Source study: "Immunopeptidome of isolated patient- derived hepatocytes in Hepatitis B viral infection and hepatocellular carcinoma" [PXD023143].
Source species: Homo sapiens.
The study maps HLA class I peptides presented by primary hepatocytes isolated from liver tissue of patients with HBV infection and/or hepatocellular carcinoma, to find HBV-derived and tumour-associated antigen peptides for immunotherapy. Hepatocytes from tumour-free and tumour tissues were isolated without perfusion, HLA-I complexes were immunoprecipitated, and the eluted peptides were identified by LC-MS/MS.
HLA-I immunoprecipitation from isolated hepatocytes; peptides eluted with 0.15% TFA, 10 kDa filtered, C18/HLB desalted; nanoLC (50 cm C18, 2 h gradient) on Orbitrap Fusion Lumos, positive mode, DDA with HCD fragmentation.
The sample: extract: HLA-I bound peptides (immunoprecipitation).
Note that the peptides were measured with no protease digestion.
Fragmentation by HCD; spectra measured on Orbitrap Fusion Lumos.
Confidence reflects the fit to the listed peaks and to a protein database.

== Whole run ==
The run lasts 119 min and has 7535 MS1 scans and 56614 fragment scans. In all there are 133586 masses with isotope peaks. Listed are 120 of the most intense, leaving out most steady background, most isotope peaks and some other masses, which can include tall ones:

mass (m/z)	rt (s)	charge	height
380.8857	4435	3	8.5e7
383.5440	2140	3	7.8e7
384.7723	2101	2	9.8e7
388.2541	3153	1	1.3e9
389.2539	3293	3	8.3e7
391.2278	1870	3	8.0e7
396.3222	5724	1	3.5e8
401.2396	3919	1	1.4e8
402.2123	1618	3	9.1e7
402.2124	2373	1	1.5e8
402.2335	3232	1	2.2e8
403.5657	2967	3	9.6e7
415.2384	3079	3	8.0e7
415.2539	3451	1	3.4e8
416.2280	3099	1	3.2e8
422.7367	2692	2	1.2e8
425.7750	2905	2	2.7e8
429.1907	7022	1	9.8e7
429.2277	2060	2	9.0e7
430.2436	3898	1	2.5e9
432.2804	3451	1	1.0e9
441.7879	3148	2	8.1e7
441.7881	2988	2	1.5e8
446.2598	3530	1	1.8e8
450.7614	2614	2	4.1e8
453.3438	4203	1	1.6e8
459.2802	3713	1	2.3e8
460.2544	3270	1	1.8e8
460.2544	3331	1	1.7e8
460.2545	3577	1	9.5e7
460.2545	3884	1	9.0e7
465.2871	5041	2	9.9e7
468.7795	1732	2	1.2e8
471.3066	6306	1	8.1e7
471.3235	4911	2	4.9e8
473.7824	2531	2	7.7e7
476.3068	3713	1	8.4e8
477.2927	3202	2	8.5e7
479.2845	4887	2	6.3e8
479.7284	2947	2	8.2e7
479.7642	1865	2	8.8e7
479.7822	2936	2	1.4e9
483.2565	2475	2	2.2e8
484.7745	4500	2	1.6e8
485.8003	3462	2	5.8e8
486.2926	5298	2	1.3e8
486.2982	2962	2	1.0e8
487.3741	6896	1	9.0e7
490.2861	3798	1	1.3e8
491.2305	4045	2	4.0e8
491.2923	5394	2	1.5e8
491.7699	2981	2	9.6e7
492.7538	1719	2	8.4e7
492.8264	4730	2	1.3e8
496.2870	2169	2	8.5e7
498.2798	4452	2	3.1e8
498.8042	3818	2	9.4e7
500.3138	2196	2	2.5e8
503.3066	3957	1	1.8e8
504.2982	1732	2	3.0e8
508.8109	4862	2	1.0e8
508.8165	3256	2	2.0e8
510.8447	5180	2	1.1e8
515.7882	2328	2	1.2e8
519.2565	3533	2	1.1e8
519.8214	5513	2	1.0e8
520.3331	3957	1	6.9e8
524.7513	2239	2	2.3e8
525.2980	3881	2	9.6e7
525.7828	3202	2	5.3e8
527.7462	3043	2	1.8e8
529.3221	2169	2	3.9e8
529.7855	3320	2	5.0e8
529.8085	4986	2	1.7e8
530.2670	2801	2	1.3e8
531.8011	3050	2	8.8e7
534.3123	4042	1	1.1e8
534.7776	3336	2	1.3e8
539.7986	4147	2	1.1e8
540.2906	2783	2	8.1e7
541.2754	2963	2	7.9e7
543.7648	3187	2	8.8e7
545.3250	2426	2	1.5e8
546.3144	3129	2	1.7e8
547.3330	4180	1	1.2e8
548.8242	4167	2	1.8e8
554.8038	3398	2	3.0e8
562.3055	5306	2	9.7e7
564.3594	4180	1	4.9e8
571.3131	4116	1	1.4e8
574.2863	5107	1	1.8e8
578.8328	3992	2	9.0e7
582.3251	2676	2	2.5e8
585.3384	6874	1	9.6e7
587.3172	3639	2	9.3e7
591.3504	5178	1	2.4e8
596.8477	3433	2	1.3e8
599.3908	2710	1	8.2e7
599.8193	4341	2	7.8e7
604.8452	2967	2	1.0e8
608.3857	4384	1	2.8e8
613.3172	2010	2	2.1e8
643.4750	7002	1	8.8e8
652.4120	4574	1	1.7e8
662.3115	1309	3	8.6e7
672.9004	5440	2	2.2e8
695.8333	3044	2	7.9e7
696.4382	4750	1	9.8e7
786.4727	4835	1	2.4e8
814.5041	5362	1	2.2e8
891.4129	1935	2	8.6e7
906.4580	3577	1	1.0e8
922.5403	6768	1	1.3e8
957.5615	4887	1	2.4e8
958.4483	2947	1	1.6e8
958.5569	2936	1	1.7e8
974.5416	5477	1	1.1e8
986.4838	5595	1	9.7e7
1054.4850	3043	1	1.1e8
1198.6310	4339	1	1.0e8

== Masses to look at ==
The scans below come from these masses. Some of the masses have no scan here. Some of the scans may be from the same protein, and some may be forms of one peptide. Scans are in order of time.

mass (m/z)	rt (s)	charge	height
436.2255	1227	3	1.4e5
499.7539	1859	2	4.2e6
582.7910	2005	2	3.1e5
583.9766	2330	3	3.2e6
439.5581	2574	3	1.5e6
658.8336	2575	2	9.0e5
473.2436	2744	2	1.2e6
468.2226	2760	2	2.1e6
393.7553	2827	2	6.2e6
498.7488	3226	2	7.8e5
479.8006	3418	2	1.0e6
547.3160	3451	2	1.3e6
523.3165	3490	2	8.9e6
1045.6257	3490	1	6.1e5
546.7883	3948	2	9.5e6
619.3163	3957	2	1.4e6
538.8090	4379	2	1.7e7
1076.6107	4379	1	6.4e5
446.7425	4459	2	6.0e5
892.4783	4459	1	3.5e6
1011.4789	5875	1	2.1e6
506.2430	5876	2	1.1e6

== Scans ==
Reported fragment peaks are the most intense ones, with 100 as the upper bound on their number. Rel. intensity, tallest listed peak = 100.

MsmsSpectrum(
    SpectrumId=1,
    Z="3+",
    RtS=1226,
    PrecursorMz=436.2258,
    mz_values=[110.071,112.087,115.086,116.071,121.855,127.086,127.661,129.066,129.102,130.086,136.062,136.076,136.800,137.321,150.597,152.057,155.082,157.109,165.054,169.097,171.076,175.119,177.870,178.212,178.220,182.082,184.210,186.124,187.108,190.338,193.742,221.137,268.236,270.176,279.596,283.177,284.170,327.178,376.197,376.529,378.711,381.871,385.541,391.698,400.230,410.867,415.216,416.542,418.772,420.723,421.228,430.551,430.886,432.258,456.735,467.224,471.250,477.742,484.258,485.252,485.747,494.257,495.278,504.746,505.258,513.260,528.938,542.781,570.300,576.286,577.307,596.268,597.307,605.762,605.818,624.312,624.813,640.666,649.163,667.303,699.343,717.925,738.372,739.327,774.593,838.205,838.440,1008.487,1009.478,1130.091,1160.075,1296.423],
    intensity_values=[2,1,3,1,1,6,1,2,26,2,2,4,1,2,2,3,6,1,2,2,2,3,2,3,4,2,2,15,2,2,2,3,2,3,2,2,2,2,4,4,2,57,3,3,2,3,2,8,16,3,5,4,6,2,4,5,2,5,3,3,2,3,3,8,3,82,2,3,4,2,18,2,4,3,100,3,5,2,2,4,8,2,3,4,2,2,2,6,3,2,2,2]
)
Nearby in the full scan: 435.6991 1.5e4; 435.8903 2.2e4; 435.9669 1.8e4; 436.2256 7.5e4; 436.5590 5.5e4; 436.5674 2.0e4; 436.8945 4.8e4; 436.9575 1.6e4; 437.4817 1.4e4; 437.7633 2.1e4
Peak identities:
- y1, 182.082
- y3, 467.224
- y4, 596.268
- y5, 667.303
- b3 2+, 221.137
- b7 2+, 420.723
- b8 2+, 485.252
- b4-NH3, 495.278
- prec-NH3 3+, 430.551
- R-NH3 immonium, 112.087
- Y immonium, 136.076
Likeliest peptide: RQRAQAEERY [strong, 90%]
From: Proline-serine-threonine phosphatase-interacting protein 1 (PSTPIP1, O43586)

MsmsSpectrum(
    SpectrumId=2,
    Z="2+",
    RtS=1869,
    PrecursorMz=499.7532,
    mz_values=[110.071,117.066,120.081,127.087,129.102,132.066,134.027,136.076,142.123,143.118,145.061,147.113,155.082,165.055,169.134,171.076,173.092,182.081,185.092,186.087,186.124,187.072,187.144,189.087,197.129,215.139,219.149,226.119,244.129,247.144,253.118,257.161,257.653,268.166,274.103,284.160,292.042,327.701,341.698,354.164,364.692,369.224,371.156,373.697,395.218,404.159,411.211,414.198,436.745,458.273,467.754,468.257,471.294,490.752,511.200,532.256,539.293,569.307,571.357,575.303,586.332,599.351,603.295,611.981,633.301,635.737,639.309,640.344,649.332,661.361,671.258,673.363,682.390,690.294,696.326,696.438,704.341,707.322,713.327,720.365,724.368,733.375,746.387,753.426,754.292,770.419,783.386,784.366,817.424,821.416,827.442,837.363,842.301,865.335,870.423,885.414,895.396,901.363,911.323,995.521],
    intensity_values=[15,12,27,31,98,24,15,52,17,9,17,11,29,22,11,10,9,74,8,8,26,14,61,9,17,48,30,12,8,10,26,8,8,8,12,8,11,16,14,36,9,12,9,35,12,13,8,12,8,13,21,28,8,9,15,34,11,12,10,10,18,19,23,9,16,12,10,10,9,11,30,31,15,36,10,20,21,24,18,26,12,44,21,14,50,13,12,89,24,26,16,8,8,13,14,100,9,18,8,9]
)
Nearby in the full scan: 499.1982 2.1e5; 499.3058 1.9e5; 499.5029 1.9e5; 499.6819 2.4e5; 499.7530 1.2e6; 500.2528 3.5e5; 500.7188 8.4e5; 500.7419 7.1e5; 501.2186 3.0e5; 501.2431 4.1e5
Peak identities:
- y1, 182.081
- y2, 253.118
- y6, 713.327
- y7, 784.366
- y8, 885.414
- b2, 215.139
- b5, 471.294
- b6, 599.351
- b7, 746.387
- b7 2+, 373.697
- b8, 817.424
- y6-CH4SO, 649.332
- y7-CH4SO, 720.365
- y8-CH4SO, 821.416
- b2-H2O, 197.129
- b3-H2O, 268.166
- b7-CH4SO, 682.390
- b7-H2O 2+, 364.692
- b8-CH4SO, 753.426
- a2, 187.144
- a6, 571.357
- prec-CH4SO 2+, 467.754
- prec-H2O 2+, 490.752
- internal-AKG, 257.161
- internal-GQM[+15.9949]A, 404.159
- Y immonium, 136.076
Likeliest peptide: ITAKGQM[+15.9949]AY [very strong, 99%]
From: Adaptin ear-binding coat-associated protein 2 (NECAP2, Q9NVZ3)

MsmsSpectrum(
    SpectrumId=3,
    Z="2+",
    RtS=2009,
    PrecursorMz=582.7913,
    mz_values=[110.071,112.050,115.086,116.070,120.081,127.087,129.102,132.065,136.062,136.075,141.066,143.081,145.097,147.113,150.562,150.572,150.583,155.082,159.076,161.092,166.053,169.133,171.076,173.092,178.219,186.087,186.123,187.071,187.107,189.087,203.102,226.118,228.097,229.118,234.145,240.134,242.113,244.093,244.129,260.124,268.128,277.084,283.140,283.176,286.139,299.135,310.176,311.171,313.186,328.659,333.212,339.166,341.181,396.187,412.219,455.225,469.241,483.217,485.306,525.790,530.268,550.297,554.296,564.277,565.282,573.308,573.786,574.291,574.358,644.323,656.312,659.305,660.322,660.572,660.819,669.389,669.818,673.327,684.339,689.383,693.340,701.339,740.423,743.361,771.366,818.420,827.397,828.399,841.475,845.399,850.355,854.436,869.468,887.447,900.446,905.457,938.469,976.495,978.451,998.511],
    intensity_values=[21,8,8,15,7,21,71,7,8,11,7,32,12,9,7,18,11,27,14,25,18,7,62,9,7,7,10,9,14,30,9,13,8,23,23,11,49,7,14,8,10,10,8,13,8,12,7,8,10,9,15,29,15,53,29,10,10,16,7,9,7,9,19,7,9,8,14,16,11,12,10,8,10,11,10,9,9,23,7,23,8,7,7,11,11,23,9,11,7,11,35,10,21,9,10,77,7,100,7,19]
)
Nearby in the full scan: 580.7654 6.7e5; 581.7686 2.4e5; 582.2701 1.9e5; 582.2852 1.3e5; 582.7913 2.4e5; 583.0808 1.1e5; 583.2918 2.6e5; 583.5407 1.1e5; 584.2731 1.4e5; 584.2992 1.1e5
Peak identities:
- y1, 147.113
- y2, 234.145
- y3, 333.212
- y5, 574.358
- y6, 689.383
- y7, 818.420
- y8, 905.457
- y9, 976.495
- b2, 189.087
- b3, 260.124
- y1-H2O, 129.102
- y8-H2O, 887.447
- y10-H2O 2+, 530.268
- b2-H2O, 171.076
- b3-H2O, 242.113
- a2, 161.092
- prec-H2O 2+, 573.786
- prec-H2O 2+ iso1, 574.291
Likeliest peptide: STASEDQIVSK [very strong, 99%]
From: Ubiquitin carboxyl-terminal hydrolase 15 (USP15, Q9Y4E8)

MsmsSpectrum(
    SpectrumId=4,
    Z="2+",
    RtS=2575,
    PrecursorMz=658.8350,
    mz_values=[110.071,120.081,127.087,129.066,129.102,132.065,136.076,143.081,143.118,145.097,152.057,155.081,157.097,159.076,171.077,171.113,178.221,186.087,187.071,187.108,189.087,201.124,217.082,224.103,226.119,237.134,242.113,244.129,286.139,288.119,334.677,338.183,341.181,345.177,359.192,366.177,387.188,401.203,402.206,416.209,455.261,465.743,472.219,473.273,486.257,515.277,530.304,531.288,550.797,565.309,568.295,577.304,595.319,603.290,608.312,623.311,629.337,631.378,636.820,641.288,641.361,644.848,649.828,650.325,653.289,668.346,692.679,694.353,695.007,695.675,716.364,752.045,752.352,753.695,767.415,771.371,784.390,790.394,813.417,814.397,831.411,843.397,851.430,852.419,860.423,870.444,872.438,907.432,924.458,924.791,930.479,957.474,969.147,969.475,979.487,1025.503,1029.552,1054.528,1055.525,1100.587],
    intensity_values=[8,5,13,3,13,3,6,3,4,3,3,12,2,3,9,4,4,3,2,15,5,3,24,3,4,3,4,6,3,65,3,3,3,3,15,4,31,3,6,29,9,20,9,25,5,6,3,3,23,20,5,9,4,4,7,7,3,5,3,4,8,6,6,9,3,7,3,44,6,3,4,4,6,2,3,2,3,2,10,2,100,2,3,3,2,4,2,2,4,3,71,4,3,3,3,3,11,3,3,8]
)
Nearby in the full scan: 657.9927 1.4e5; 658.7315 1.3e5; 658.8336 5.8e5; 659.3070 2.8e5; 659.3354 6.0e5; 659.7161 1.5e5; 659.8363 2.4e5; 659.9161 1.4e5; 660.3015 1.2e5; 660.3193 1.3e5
Peak identities:
- y2, 338.183
- y4, 565.309
- y5, 694.353
- y6, 831.411
- y6 2+, 416.209
- y7, 930.479
- y7 2+, 465.743
- y8, 1029.552
- y8 2+, 515.277
- y9, 1100.587
- y9 2+, 550.797
- y10 2+, 608.312
- b2, 217.082
- b3, 288.119
- b4, 387.188
- b5, 486.257
- b6, 623.311
- b7, 752.352
- b8, 851.430
- b9, 979.487
- b10 2+, 568.295
- a2, 189.087
- a4, 359.192
- a6, 595.319
- prec-H2O 2+, 649.828
- prec-NH3 2+, 650.325
- internal-AV-CO, 143.118
- internal-DA-CO, 159.076
- internal-AV, 171.113
- internal-DA, 187.071
- internal-VH, 237.134
- internal-DAV, 286.139
- internal-VHE, 366.177
- H immonium, 110.071
- Y immonium, 136.076
Likeliest peptide: TDAVVHEVQRY [very strong, 99%]
From: Cytochrome P450 2C9 (CYP2C9, P11712) (or a close relative)

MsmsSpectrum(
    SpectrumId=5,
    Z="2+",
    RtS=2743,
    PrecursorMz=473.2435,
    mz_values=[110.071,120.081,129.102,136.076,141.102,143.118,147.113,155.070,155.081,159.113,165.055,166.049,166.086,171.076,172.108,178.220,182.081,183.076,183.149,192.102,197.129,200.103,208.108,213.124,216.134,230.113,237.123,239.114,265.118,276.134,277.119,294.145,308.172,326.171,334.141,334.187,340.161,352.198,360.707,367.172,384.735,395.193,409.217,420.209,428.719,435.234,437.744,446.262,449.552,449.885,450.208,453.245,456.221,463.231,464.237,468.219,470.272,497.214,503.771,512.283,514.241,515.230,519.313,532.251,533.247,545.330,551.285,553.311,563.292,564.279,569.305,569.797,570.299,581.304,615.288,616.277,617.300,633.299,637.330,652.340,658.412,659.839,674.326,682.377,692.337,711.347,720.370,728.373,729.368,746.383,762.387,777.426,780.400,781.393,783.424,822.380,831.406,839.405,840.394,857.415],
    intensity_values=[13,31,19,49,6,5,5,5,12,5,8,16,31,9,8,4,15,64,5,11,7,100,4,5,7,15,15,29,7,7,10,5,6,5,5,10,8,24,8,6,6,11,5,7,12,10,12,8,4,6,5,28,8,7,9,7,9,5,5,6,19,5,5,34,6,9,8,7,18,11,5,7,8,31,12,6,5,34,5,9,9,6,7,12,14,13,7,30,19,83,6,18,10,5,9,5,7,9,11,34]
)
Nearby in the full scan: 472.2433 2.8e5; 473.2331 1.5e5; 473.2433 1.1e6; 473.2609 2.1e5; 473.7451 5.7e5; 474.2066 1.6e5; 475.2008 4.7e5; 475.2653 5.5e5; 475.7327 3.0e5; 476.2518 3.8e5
Peak identities:
- y1, 166.086
- y2, 294.145
- y3, 395.193
- y4, 532.251
- y5, 633.299
- y6, 746.383
- b2, 200.103
- b6, 652.340
- b7, 780.400
- y2-H2O, 276.134
- y2-NH3, 277.119
- y4-H2O, 514.241
- y4-NH3, 515.230
- y5-H2O, 615.288
- y5-NH3, 616.277
- y6-H2O, 728.373
- y7-NH3, 857.415
- y7-H2O 2+, 428.719
- b2-NH3, 183.076
- b7-H2O, 762.387
- a2, 172.108
- prec-H2O 2+, 464.237
- internal-TQ, 230.113
- internal-TH, 239.114
- internal-LTH-H2O, 334.187
- internal-THT, 340.161
- internal-LTH, 352.198
- internal-HTQ, 367.172
- internal-LTHT, 453.245
- internal-THTQ, 468.219
- H immonium, 110.071
- F immonium, 120.081
Likeliest peptide: AQLTHTQF [very strong, 99%]
From: Msx2-interacting protein (SPEN, Q96T58)

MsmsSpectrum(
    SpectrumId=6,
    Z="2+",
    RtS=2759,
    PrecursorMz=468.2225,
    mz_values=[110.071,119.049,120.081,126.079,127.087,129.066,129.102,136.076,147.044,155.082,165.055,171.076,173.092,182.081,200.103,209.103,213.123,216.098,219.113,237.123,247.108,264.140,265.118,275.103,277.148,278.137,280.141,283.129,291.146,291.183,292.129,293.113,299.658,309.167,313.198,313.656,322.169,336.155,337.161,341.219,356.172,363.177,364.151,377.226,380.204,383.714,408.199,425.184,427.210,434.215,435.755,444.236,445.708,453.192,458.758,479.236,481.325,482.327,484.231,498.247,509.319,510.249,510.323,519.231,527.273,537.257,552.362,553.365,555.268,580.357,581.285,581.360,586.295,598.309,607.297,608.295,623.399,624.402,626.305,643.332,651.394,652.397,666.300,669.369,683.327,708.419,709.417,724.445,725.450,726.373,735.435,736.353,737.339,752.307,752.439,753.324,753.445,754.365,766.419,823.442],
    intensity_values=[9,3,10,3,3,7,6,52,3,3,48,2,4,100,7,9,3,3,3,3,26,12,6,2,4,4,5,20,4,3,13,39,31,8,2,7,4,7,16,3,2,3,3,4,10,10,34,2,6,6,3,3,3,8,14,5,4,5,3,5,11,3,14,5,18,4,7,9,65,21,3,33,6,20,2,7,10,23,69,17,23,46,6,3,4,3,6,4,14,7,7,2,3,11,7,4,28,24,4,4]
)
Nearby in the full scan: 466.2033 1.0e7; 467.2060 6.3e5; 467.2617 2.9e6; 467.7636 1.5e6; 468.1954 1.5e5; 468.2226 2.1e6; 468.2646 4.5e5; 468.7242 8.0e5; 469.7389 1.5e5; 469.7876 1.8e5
Peak identities:
- y1, 182.081
- b2, 129.066
- b3, 200.103
- b4, 337.161
- b5, 408.199
- b6, 555.268
- b6 2+, 278.137
- b7, 626.305
- b7 2+, 313.656
- b8, 754.365
- y2-H2O, 292.129
- y2-NH3, 293.113
- y3-NH3, 364.151
- b6-H2O, 537.257
- b7-H2O, 608.295
- b8-NH3, 737.339
- a4, 309.167
- a5, 380.204
- a6, 527.273
- a7, 598.309
- a8, 726.373
- internal-AAH, 280.141
- internal-HAF, 356.172
- internal-AHAF, 427.210
- H immonium, 110.071
- F immonium, 120.081
- Y immonium, 136.076
Likeliest peptide: GAAHAFAQY [very strong, 99%]
From: F-actin-capping protein subunit alpha-2 (CAPZA2, P47755) (or a close relative)

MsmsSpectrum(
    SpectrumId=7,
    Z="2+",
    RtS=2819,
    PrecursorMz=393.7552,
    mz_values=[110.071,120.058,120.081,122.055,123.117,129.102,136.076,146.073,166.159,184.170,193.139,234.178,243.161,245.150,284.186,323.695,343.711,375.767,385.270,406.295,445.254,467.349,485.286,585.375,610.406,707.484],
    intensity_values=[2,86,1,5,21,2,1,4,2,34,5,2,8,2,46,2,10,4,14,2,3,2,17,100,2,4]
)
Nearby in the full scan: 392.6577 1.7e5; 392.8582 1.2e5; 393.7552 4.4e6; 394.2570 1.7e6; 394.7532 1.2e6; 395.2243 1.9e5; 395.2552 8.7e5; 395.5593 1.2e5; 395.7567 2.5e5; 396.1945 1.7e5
Peak identities: none made
Likeliest peptide: unassigned

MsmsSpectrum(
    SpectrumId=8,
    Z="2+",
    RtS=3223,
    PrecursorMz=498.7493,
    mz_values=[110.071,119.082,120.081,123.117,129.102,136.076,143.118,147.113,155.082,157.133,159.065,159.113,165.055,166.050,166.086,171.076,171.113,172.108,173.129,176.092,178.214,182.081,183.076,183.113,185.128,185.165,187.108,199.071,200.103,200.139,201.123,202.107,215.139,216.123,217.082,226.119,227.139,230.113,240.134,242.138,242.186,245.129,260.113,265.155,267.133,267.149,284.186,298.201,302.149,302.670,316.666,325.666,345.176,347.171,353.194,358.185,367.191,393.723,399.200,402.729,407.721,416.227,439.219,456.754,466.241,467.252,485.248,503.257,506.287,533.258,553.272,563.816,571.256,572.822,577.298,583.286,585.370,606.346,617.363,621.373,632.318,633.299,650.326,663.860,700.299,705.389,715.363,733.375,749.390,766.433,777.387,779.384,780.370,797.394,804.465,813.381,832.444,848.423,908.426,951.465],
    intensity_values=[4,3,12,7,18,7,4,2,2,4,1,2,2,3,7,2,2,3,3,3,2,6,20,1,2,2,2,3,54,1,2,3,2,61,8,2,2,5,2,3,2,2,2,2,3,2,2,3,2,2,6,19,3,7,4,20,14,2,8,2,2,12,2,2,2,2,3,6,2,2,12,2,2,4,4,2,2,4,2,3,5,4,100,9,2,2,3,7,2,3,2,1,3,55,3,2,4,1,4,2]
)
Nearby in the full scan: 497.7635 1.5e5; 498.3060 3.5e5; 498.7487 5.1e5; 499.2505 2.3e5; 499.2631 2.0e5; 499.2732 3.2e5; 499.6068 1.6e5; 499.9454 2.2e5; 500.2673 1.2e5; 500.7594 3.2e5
Peak identities:
- y1, 166.086
- y4, 466.241
- y5, 553.272
- y6, 650.326
- y6 2+, 325.666
- y7, 797.394
- y7 2+, 399.200
- b2, 200.103
- b3, 347.171
- y6-H2O, 632.318
- y6-NH3, 633.299
- y7-H2O, 779.384
- y7-NH3, 780.370
- y8-NH3, 908.426
- b2-NH3, 183.076
- a2, 172.108
- internal-FP, 245.129
- internal-PSSGR, 485.248
- F immonium, 120.081
Likeliest peptide: AQFPSSGRF [very strong, 99%]
From: Cleavage stimulation factor subunit 3 (CSTF3, Q12996)

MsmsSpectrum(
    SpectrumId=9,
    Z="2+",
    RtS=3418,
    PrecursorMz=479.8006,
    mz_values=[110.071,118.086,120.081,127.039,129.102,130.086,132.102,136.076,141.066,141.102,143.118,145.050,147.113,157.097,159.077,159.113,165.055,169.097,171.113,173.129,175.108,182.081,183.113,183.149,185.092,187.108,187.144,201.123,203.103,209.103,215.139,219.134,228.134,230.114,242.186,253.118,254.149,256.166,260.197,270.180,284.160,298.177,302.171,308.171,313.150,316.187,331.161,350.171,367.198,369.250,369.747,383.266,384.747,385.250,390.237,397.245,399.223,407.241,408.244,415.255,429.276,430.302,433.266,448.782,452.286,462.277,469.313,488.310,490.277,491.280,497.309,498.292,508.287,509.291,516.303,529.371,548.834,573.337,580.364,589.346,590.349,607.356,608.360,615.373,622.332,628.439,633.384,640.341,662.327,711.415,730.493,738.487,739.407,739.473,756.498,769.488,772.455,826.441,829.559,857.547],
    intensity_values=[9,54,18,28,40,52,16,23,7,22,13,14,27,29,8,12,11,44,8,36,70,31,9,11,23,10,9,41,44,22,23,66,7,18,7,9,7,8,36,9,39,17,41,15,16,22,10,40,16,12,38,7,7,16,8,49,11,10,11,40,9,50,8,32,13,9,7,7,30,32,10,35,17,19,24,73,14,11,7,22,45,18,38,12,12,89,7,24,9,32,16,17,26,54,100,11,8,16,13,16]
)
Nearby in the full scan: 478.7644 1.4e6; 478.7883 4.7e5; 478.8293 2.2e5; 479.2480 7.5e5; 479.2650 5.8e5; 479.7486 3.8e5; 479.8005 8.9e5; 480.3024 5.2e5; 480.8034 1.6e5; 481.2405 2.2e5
Peak identities:
- y1, 147.113
- y2, 260.197
- y4, 430.302
- y5, 529.371
- y6, 628.439
- y7, 756.498
- y8, 857.547
- y8 2+, 429.276
- b2, 203.103
- b3, 331.161
- y1-H2O, 129.102
- y1-NH3, 130.086
- y2-H2O, 242.186
- y7-NH3, 739.473
- b2-H2O, 185.092
- b3-H2O, 313.150
- a2, 175.108
- internal-VVG, 256.166
- internal-VGI, 270.180
- internal-VVGI, 369.250
- internal-VGIL, 383.266
Likeliest peptide: TTQVVGILK [very strong, 99%]
From: F-actin-capping protein subunit alpha-2 (CAPZA2, P47755)

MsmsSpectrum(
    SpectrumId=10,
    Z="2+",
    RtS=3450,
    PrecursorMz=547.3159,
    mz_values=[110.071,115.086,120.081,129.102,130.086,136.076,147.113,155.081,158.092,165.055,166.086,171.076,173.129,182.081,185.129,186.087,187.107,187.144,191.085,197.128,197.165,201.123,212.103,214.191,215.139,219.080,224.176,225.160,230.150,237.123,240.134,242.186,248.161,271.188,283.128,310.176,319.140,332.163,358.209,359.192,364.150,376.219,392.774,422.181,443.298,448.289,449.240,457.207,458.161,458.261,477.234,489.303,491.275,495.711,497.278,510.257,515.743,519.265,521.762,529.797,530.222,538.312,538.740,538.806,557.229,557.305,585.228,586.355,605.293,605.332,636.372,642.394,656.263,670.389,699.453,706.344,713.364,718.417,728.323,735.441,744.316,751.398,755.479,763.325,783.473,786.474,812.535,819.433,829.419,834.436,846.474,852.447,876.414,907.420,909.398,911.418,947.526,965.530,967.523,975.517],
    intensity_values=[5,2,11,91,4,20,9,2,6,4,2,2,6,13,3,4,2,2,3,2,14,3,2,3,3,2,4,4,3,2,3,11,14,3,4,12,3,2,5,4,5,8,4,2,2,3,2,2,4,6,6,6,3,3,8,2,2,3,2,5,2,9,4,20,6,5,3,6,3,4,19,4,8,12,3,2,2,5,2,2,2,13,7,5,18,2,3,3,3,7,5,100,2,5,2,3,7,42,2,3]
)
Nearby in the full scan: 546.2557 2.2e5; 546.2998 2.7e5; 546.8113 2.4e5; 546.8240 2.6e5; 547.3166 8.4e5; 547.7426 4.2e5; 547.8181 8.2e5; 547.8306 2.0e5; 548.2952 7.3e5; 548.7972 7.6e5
Peak identities:
- y1, 147.113
- y2, 248.161
- y3, 376.219
- y4, 489.303
- y5, 636.372
- y6, 751.398
- y7, 852.447
- y8, 965.530
- b2, 242.186
- b4, 458.261
- b5, 605.332
- b6, 718.417
- b7, 846.474
- b8, 947.526
- y1-H2O, 129.102
- y1-NH3, 130.086
- y2-H2O, 230.150
- y3-H2O, 358.209
- y3-NH3, 359.192
- y5-NH3 2+, 310.176
- y7-H2O, 834.436
- b2-H2O, 224.176
- b2-NH3, 225.160
- a2, 214.191
- prec-H2O 2+, 538.312
- prec-NH3 2+, 538.806
- internal-IT-CO, 187.144
- internal-IT-H2O, 197.128
- internal-IT, 215.139
- internal-TDF, 364.150
- internal-ITDF, 477.234
- F immonium, 120.081
Likeliest peptide: KITDFLQTK [very strong, 99%]
From: Tigger transposable element-derived protein 6 (TIGD6, Q17RP2)

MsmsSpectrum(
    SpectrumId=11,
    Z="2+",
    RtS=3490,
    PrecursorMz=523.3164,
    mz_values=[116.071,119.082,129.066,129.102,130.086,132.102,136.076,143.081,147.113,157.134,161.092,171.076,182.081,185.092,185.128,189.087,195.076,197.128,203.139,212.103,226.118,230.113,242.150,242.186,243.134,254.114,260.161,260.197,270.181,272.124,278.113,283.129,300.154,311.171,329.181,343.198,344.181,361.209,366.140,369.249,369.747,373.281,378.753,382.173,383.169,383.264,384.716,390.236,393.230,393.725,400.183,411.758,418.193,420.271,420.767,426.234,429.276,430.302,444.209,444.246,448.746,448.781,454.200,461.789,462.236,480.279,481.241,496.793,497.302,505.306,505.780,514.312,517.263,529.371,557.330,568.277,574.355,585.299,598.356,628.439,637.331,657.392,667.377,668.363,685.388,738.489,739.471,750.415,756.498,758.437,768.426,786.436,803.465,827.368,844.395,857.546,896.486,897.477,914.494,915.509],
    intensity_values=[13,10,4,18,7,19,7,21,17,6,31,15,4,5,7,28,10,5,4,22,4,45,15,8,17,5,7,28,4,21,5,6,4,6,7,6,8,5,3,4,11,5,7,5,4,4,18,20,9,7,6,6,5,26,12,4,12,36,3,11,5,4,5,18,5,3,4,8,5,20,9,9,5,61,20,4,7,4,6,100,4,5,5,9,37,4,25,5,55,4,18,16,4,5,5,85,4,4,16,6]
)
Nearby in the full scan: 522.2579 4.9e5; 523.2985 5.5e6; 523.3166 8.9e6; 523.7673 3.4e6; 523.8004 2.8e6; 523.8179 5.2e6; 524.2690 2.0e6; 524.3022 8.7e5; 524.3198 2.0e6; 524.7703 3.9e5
Relative to scan 9, the neutral mass is about 87.03 Da heavier. Shared peaks include that scan's y1, y2, y4, y5, y6, y7, y8 and y8 2+. Shifted by that mass: scan 9's b3 to 418.193 (b4 here).
Peak identities:
- y1, 147.113
- y2, 260.197
- y3, 373.281
- y4, 430.302
- y5, 529.371
- y6, 628.439
- y7, 756.498
- y7 2+, 378.753
- y8, 857.546
- y8 2+, 429.276
- b2, 189.087
- b4, 418.193
- b5, 517.263
- b8, 786.436
- y1-H2O, 129.102
- y1-NH3, 130.086
- y2-H2O, 242.186
- y7-NH3, 739.471
- y8-H2O 2+, 420.271
- y8-NH3 2+, 420.767
- b2-H2O, 171.076
- b3-H2O, 272.124
- b4-H2O, 400.183
- b8-H2O, 768.426
- a2, 161.092
- a8, 758.437
- prec-H2O 2+, 514.312
- internal-TQ-H2O, 212.103
- internal-TQ, 230.113
- internal-VGI, 270.181
- internal-TQV-H2O, 311.171
- internal-TQV, 329.181
- internal-VVGI, 369.249
- internal-VGIL, 383.264
Likeliest peptide: STTQVVGILK [very strong, 99%]
From: F-actin-capping protein subunit alpha-2 (CAPZA2, P47755)

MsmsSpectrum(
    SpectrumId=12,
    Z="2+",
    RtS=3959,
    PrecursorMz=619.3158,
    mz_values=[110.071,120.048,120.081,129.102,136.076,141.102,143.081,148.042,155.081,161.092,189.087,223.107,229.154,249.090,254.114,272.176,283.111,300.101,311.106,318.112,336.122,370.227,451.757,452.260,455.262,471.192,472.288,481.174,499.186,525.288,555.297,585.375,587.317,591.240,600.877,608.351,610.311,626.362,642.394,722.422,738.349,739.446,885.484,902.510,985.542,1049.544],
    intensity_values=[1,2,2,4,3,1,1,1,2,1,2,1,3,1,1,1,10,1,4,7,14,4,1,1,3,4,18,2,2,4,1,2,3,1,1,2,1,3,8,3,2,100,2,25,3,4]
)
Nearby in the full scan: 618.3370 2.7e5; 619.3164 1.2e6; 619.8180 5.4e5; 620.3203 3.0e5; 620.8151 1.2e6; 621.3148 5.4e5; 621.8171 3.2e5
Peak identities:
- y4, 472.288
- y5, 585.375
- y6, 642.394
- y7, 739.446
- y7 2+, 370.227
- y8, 902.510
- y8 2+, 451.757
- y9, 1049.544
- b2, 189.087
- b3, 336.122
- b4, 499.186
- y4-NH3, 455.262
- y7-NH3, 722.422
- y8-NH3, 885.484
- y9-CH4SO, 985.542
- b3-H2O, 318.112
- b4-H2O, 481.174
- a2, 161.092
- a4, 471.192
- prec-CH4SO 2+, 587.317
- prec-H2O 2+, 610.311
- internal-PG, 155.081
- internal-TM[+15.9949], 249.090
- internal-M[+15.9949]Y-CO, 283.111
- internal-M[+15.9949]Y, 311.106
- internal-PGLPSR, 608.351
- Y immonium, 136.076
Likeliest peptide: STM[+15.9949]YPGLPSRL [very strong, 99%]
From: Actin-related protein 2 (ACTR2, P61160)

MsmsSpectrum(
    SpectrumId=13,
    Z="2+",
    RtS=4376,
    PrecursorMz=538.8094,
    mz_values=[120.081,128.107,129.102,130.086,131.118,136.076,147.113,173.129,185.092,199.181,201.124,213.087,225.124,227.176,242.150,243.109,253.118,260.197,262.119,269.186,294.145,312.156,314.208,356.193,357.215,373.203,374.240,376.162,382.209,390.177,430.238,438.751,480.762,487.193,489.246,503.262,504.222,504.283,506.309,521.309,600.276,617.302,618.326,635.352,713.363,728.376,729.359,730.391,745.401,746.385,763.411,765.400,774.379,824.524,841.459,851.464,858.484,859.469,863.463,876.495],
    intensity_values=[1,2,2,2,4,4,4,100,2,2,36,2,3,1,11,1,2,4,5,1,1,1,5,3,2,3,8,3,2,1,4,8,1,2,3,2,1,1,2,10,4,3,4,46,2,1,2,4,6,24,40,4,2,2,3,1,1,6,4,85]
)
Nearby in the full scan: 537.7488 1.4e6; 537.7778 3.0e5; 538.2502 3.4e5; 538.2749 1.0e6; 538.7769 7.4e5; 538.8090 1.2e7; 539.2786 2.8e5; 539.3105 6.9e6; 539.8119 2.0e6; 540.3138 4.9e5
Peak identities:
- y1, 147.113
- y2, 260.197
- y3, 374.240
- y4, 521.309
- y5, 635.352
- y6, 763.411
- y6 2+, 382.209
- y7, 876.495
- y7 2+, 438.751
- b2, 201.124
- b3, 314.208
- y1-H2O, 129.102
- y1-NH3, 130.086
- y3-NH3, 357.215
- y4-NH3, 504.283
- y5-NH3, 618.326
- y6-NH3, 746.385
- y7-NH3, 859.469
- y7-NH3 2+, 430.238
- a2, 173.129
- internal-IL-CO, 199.181
- internal-IL, 227.176
- internal-LQ, 242.150
- internal-QN, 243.109
- internal-NF, 262.119
- internal-LQN, 356.193
- internal-NFN, 376.162
- internal-QNF, 390.177
- internal-NFNL, 489.246
- internal-LQNF, 503.262
- internal-QNFN, 504.222
- F immonium, 120.081
Likeliest peptide: SILQNFNLK [very strong, 99%]
From: Cytochrome P450 2C9 (CYP2C9, P11712)

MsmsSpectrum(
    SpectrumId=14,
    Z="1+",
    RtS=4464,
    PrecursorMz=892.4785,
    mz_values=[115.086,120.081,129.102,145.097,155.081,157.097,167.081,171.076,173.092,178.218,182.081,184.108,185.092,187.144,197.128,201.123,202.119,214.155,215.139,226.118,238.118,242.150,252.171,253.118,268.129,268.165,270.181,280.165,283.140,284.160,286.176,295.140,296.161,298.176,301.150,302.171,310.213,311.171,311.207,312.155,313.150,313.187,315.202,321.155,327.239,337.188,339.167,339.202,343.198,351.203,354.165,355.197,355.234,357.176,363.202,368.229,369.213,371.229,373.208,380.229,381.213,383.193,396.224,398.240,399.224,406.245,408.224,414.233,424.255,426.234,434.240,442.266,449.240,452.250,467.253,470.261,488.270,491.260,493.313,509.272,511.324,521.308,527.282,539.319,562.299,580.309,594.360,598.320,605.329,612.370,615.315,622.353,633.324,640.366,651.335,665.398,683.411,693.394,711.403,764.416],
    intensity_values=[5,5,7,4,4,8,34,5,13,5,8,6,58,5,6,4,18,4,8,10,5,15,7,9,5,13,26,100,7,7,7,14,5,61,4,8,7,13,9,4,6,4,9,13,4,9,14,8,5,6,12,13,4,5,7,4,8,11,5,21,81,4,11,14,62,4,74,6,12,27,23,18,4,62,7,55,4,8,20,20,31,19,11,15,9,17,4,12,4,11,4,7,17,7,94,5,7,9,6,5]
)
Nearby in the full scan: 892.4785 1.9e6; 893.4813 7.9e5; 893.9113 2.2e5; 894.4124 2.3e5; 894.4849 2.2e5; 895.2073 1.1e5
Peak identities:
- y1, 182.081
- y2, 253.118
- y3, 354.165
- y4, 467.253
- y6, 651.335
- y7, 764.416
- b3, 242.150
- b4, 339.202
- b5, 426.234
- b6, 539.319
- b7, 640.366
- b8, 711.403
- y4-H2O, 449.240
- y6-H2O, 633.324
- b5-H2O, 408.224
- b6-H2O, 521.308
- b7-H2O, 622.353
- b8-H2O, 693.394
- a3, 214.155
- a4, 311.207
- a5, 398.240
- a6, 511.324
- a7, 612.370
- a8, 683.411
- internal-GIP, 268.165
- internal-IPS-H2O, 280.165
- internal-SIT-H2O, 284.160
- internal-ITA, 286.176
- internal-IPS, 298.176
- internal-SIT, 302.171
- internal-GIPS, 355.197
- internal-SITA, 373.208
- internal-PSIT, 399.224
- internal-PSITA, 470.261
Likeliest peptide: AGIPSITAY [very strong, 99%]
From: AP-1 complex subunit gamma-1 (AP1G1, O43747)

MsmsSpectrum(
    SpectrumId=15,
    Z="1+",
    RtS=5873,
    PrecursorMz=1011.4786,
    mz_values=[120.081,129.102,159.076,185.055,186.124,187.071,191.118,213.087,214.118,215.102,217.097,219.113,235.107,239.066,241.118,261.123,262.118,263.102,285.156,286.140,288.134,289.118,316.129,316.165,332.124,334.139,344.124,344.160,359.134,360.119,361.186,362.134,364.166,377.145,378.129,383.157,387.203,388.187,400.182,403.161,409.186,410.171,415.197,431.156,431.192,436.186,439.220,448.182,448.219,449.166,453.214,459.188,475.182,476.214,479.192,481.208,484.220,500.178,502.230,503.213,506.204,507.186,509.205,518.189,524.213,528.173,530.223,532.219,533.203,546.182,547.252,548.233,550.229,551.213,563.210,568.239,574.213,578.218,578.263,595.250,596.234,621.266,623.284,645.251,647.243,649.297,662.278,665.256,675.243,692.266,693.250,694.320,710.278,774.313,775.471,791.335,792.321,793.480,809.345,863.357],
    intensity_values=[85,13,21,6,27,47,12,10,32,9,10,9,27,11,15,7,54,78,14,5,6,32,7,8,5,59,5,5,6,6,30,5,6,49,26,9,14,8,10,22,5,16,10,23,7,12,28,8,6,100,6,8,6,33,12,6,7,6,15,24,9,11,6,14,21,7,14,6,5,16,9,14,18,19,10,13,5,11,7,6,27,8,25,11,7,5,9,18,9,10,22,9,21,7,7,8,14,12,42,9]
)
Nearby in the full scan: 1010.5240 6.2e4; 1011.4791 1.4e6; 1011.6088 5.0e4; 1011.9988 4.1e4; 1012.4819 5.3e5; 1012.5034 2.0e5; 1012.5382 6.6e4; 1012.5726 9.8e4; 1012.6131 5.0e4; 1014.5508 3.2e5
Peak identities:
- b2, 187.071
- b3, 334.139
- b4, 449.166
- b5, 596.234
- b6, 710.278
- b7, 809.345
- b4-H2O, 431.156
- b5-H2O, 578.218
- b6-H2O, 692.266
- b6-NH3, 693.250
- b7-H2O, 791.335
- b7-NH3, 792.321
- b8-NH3, 863.357
- a2, 159.076
- a5, 568.239
- internal-NVA, 285.156
- internal-FNV, 361.186
- internal-DFN, 377.145
- internal-FDF, 410.171
- internal-DFNV, 476.214
- internal-AFDF, 481.208
- internal-FDFN, 524.213
- F immonium, 120.081
Likeliest peptide: DAFDFNVAL [very strong, 99%]
From: Adaptin ear-binding coat-associated protein 2 (NECAP2, Q9NVZ3)

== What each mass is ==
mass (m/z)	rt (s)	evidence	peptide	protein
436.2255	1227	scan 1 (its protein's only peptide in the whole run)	RQRAQAEERY	PSTPIP1 (rests on one peptide)
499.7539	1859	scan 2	ITAKGQM[+15.9949]AY	NECAP2
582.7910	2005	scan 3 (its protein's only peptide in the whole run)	STASEDQIVSK	USP15 (rests on one peptide)
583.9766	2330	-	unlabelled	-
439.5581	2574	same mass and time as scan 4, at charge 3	TDAVVHEVQRY	CYP2C9 (or a close relative)
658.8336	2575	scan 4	TDAVVHEVQRY	CYP2C9 (or a close relative)
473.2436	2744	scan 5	AQLTHTQF	SPEN
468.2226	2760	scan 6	GAAHAFAQY	CAPZA2 (or a close relative)
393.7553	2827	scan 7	unlabelled	-
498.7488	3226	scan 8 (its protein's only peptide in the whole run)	AQFPSSGRF	CSTF3 (rests on one peptide)
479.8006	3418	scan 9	TTQVVGILK	CAPZA2
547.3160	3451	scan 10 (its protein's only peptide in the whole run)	KITDFLQTK	TIGD6 (rests on one peptide)
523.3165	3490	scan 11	STTQVVGILK	CAPZA2
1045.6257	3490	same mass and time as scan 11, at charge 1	STTQVVGILK	CAPZA2
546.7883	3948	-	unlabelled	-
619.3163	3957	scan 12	STM[+15.9949]YPGLPSRL	ACTR2
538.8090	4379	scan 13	SILQNFNLK	CYP2C9
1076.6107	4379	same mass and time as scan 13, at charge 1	SILQNFNLK	CYP2C9
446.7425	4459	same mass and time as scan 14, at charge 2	AGIPSITAY	AP1G1
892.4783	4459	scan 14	AGIPSITAY	AP1G1
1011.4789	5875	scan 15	DAFDFNVAL	NECAP2
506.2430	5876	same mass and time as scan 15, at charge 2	DAFDFNVAL	NECAP2

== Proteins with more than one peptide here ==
- Scans 2 and 15: 2 peptides of Adaptin ear-binding coat-associated protein 2 (NECAP2, Q9NVZ3). These scans cover residues 48-56 and 114-122 of its 263 residues.
- Scans 4 and 13: 2 peptides of Cytochrome P450 2C9 (CYP2C9, P11712). These scans cover residues 348-358 and 451-459 of its 490 residues. 1 of the peptides could also come from a close relative.
- Scans 6, 9 and 11: 3 peptides of F-actin-capping protein subunit alpha-2 (CAPZA2, P47755). These scans cover residues 49-57 and 184-193 of its 286 residues. 1 of the peptides could also come from a close relative.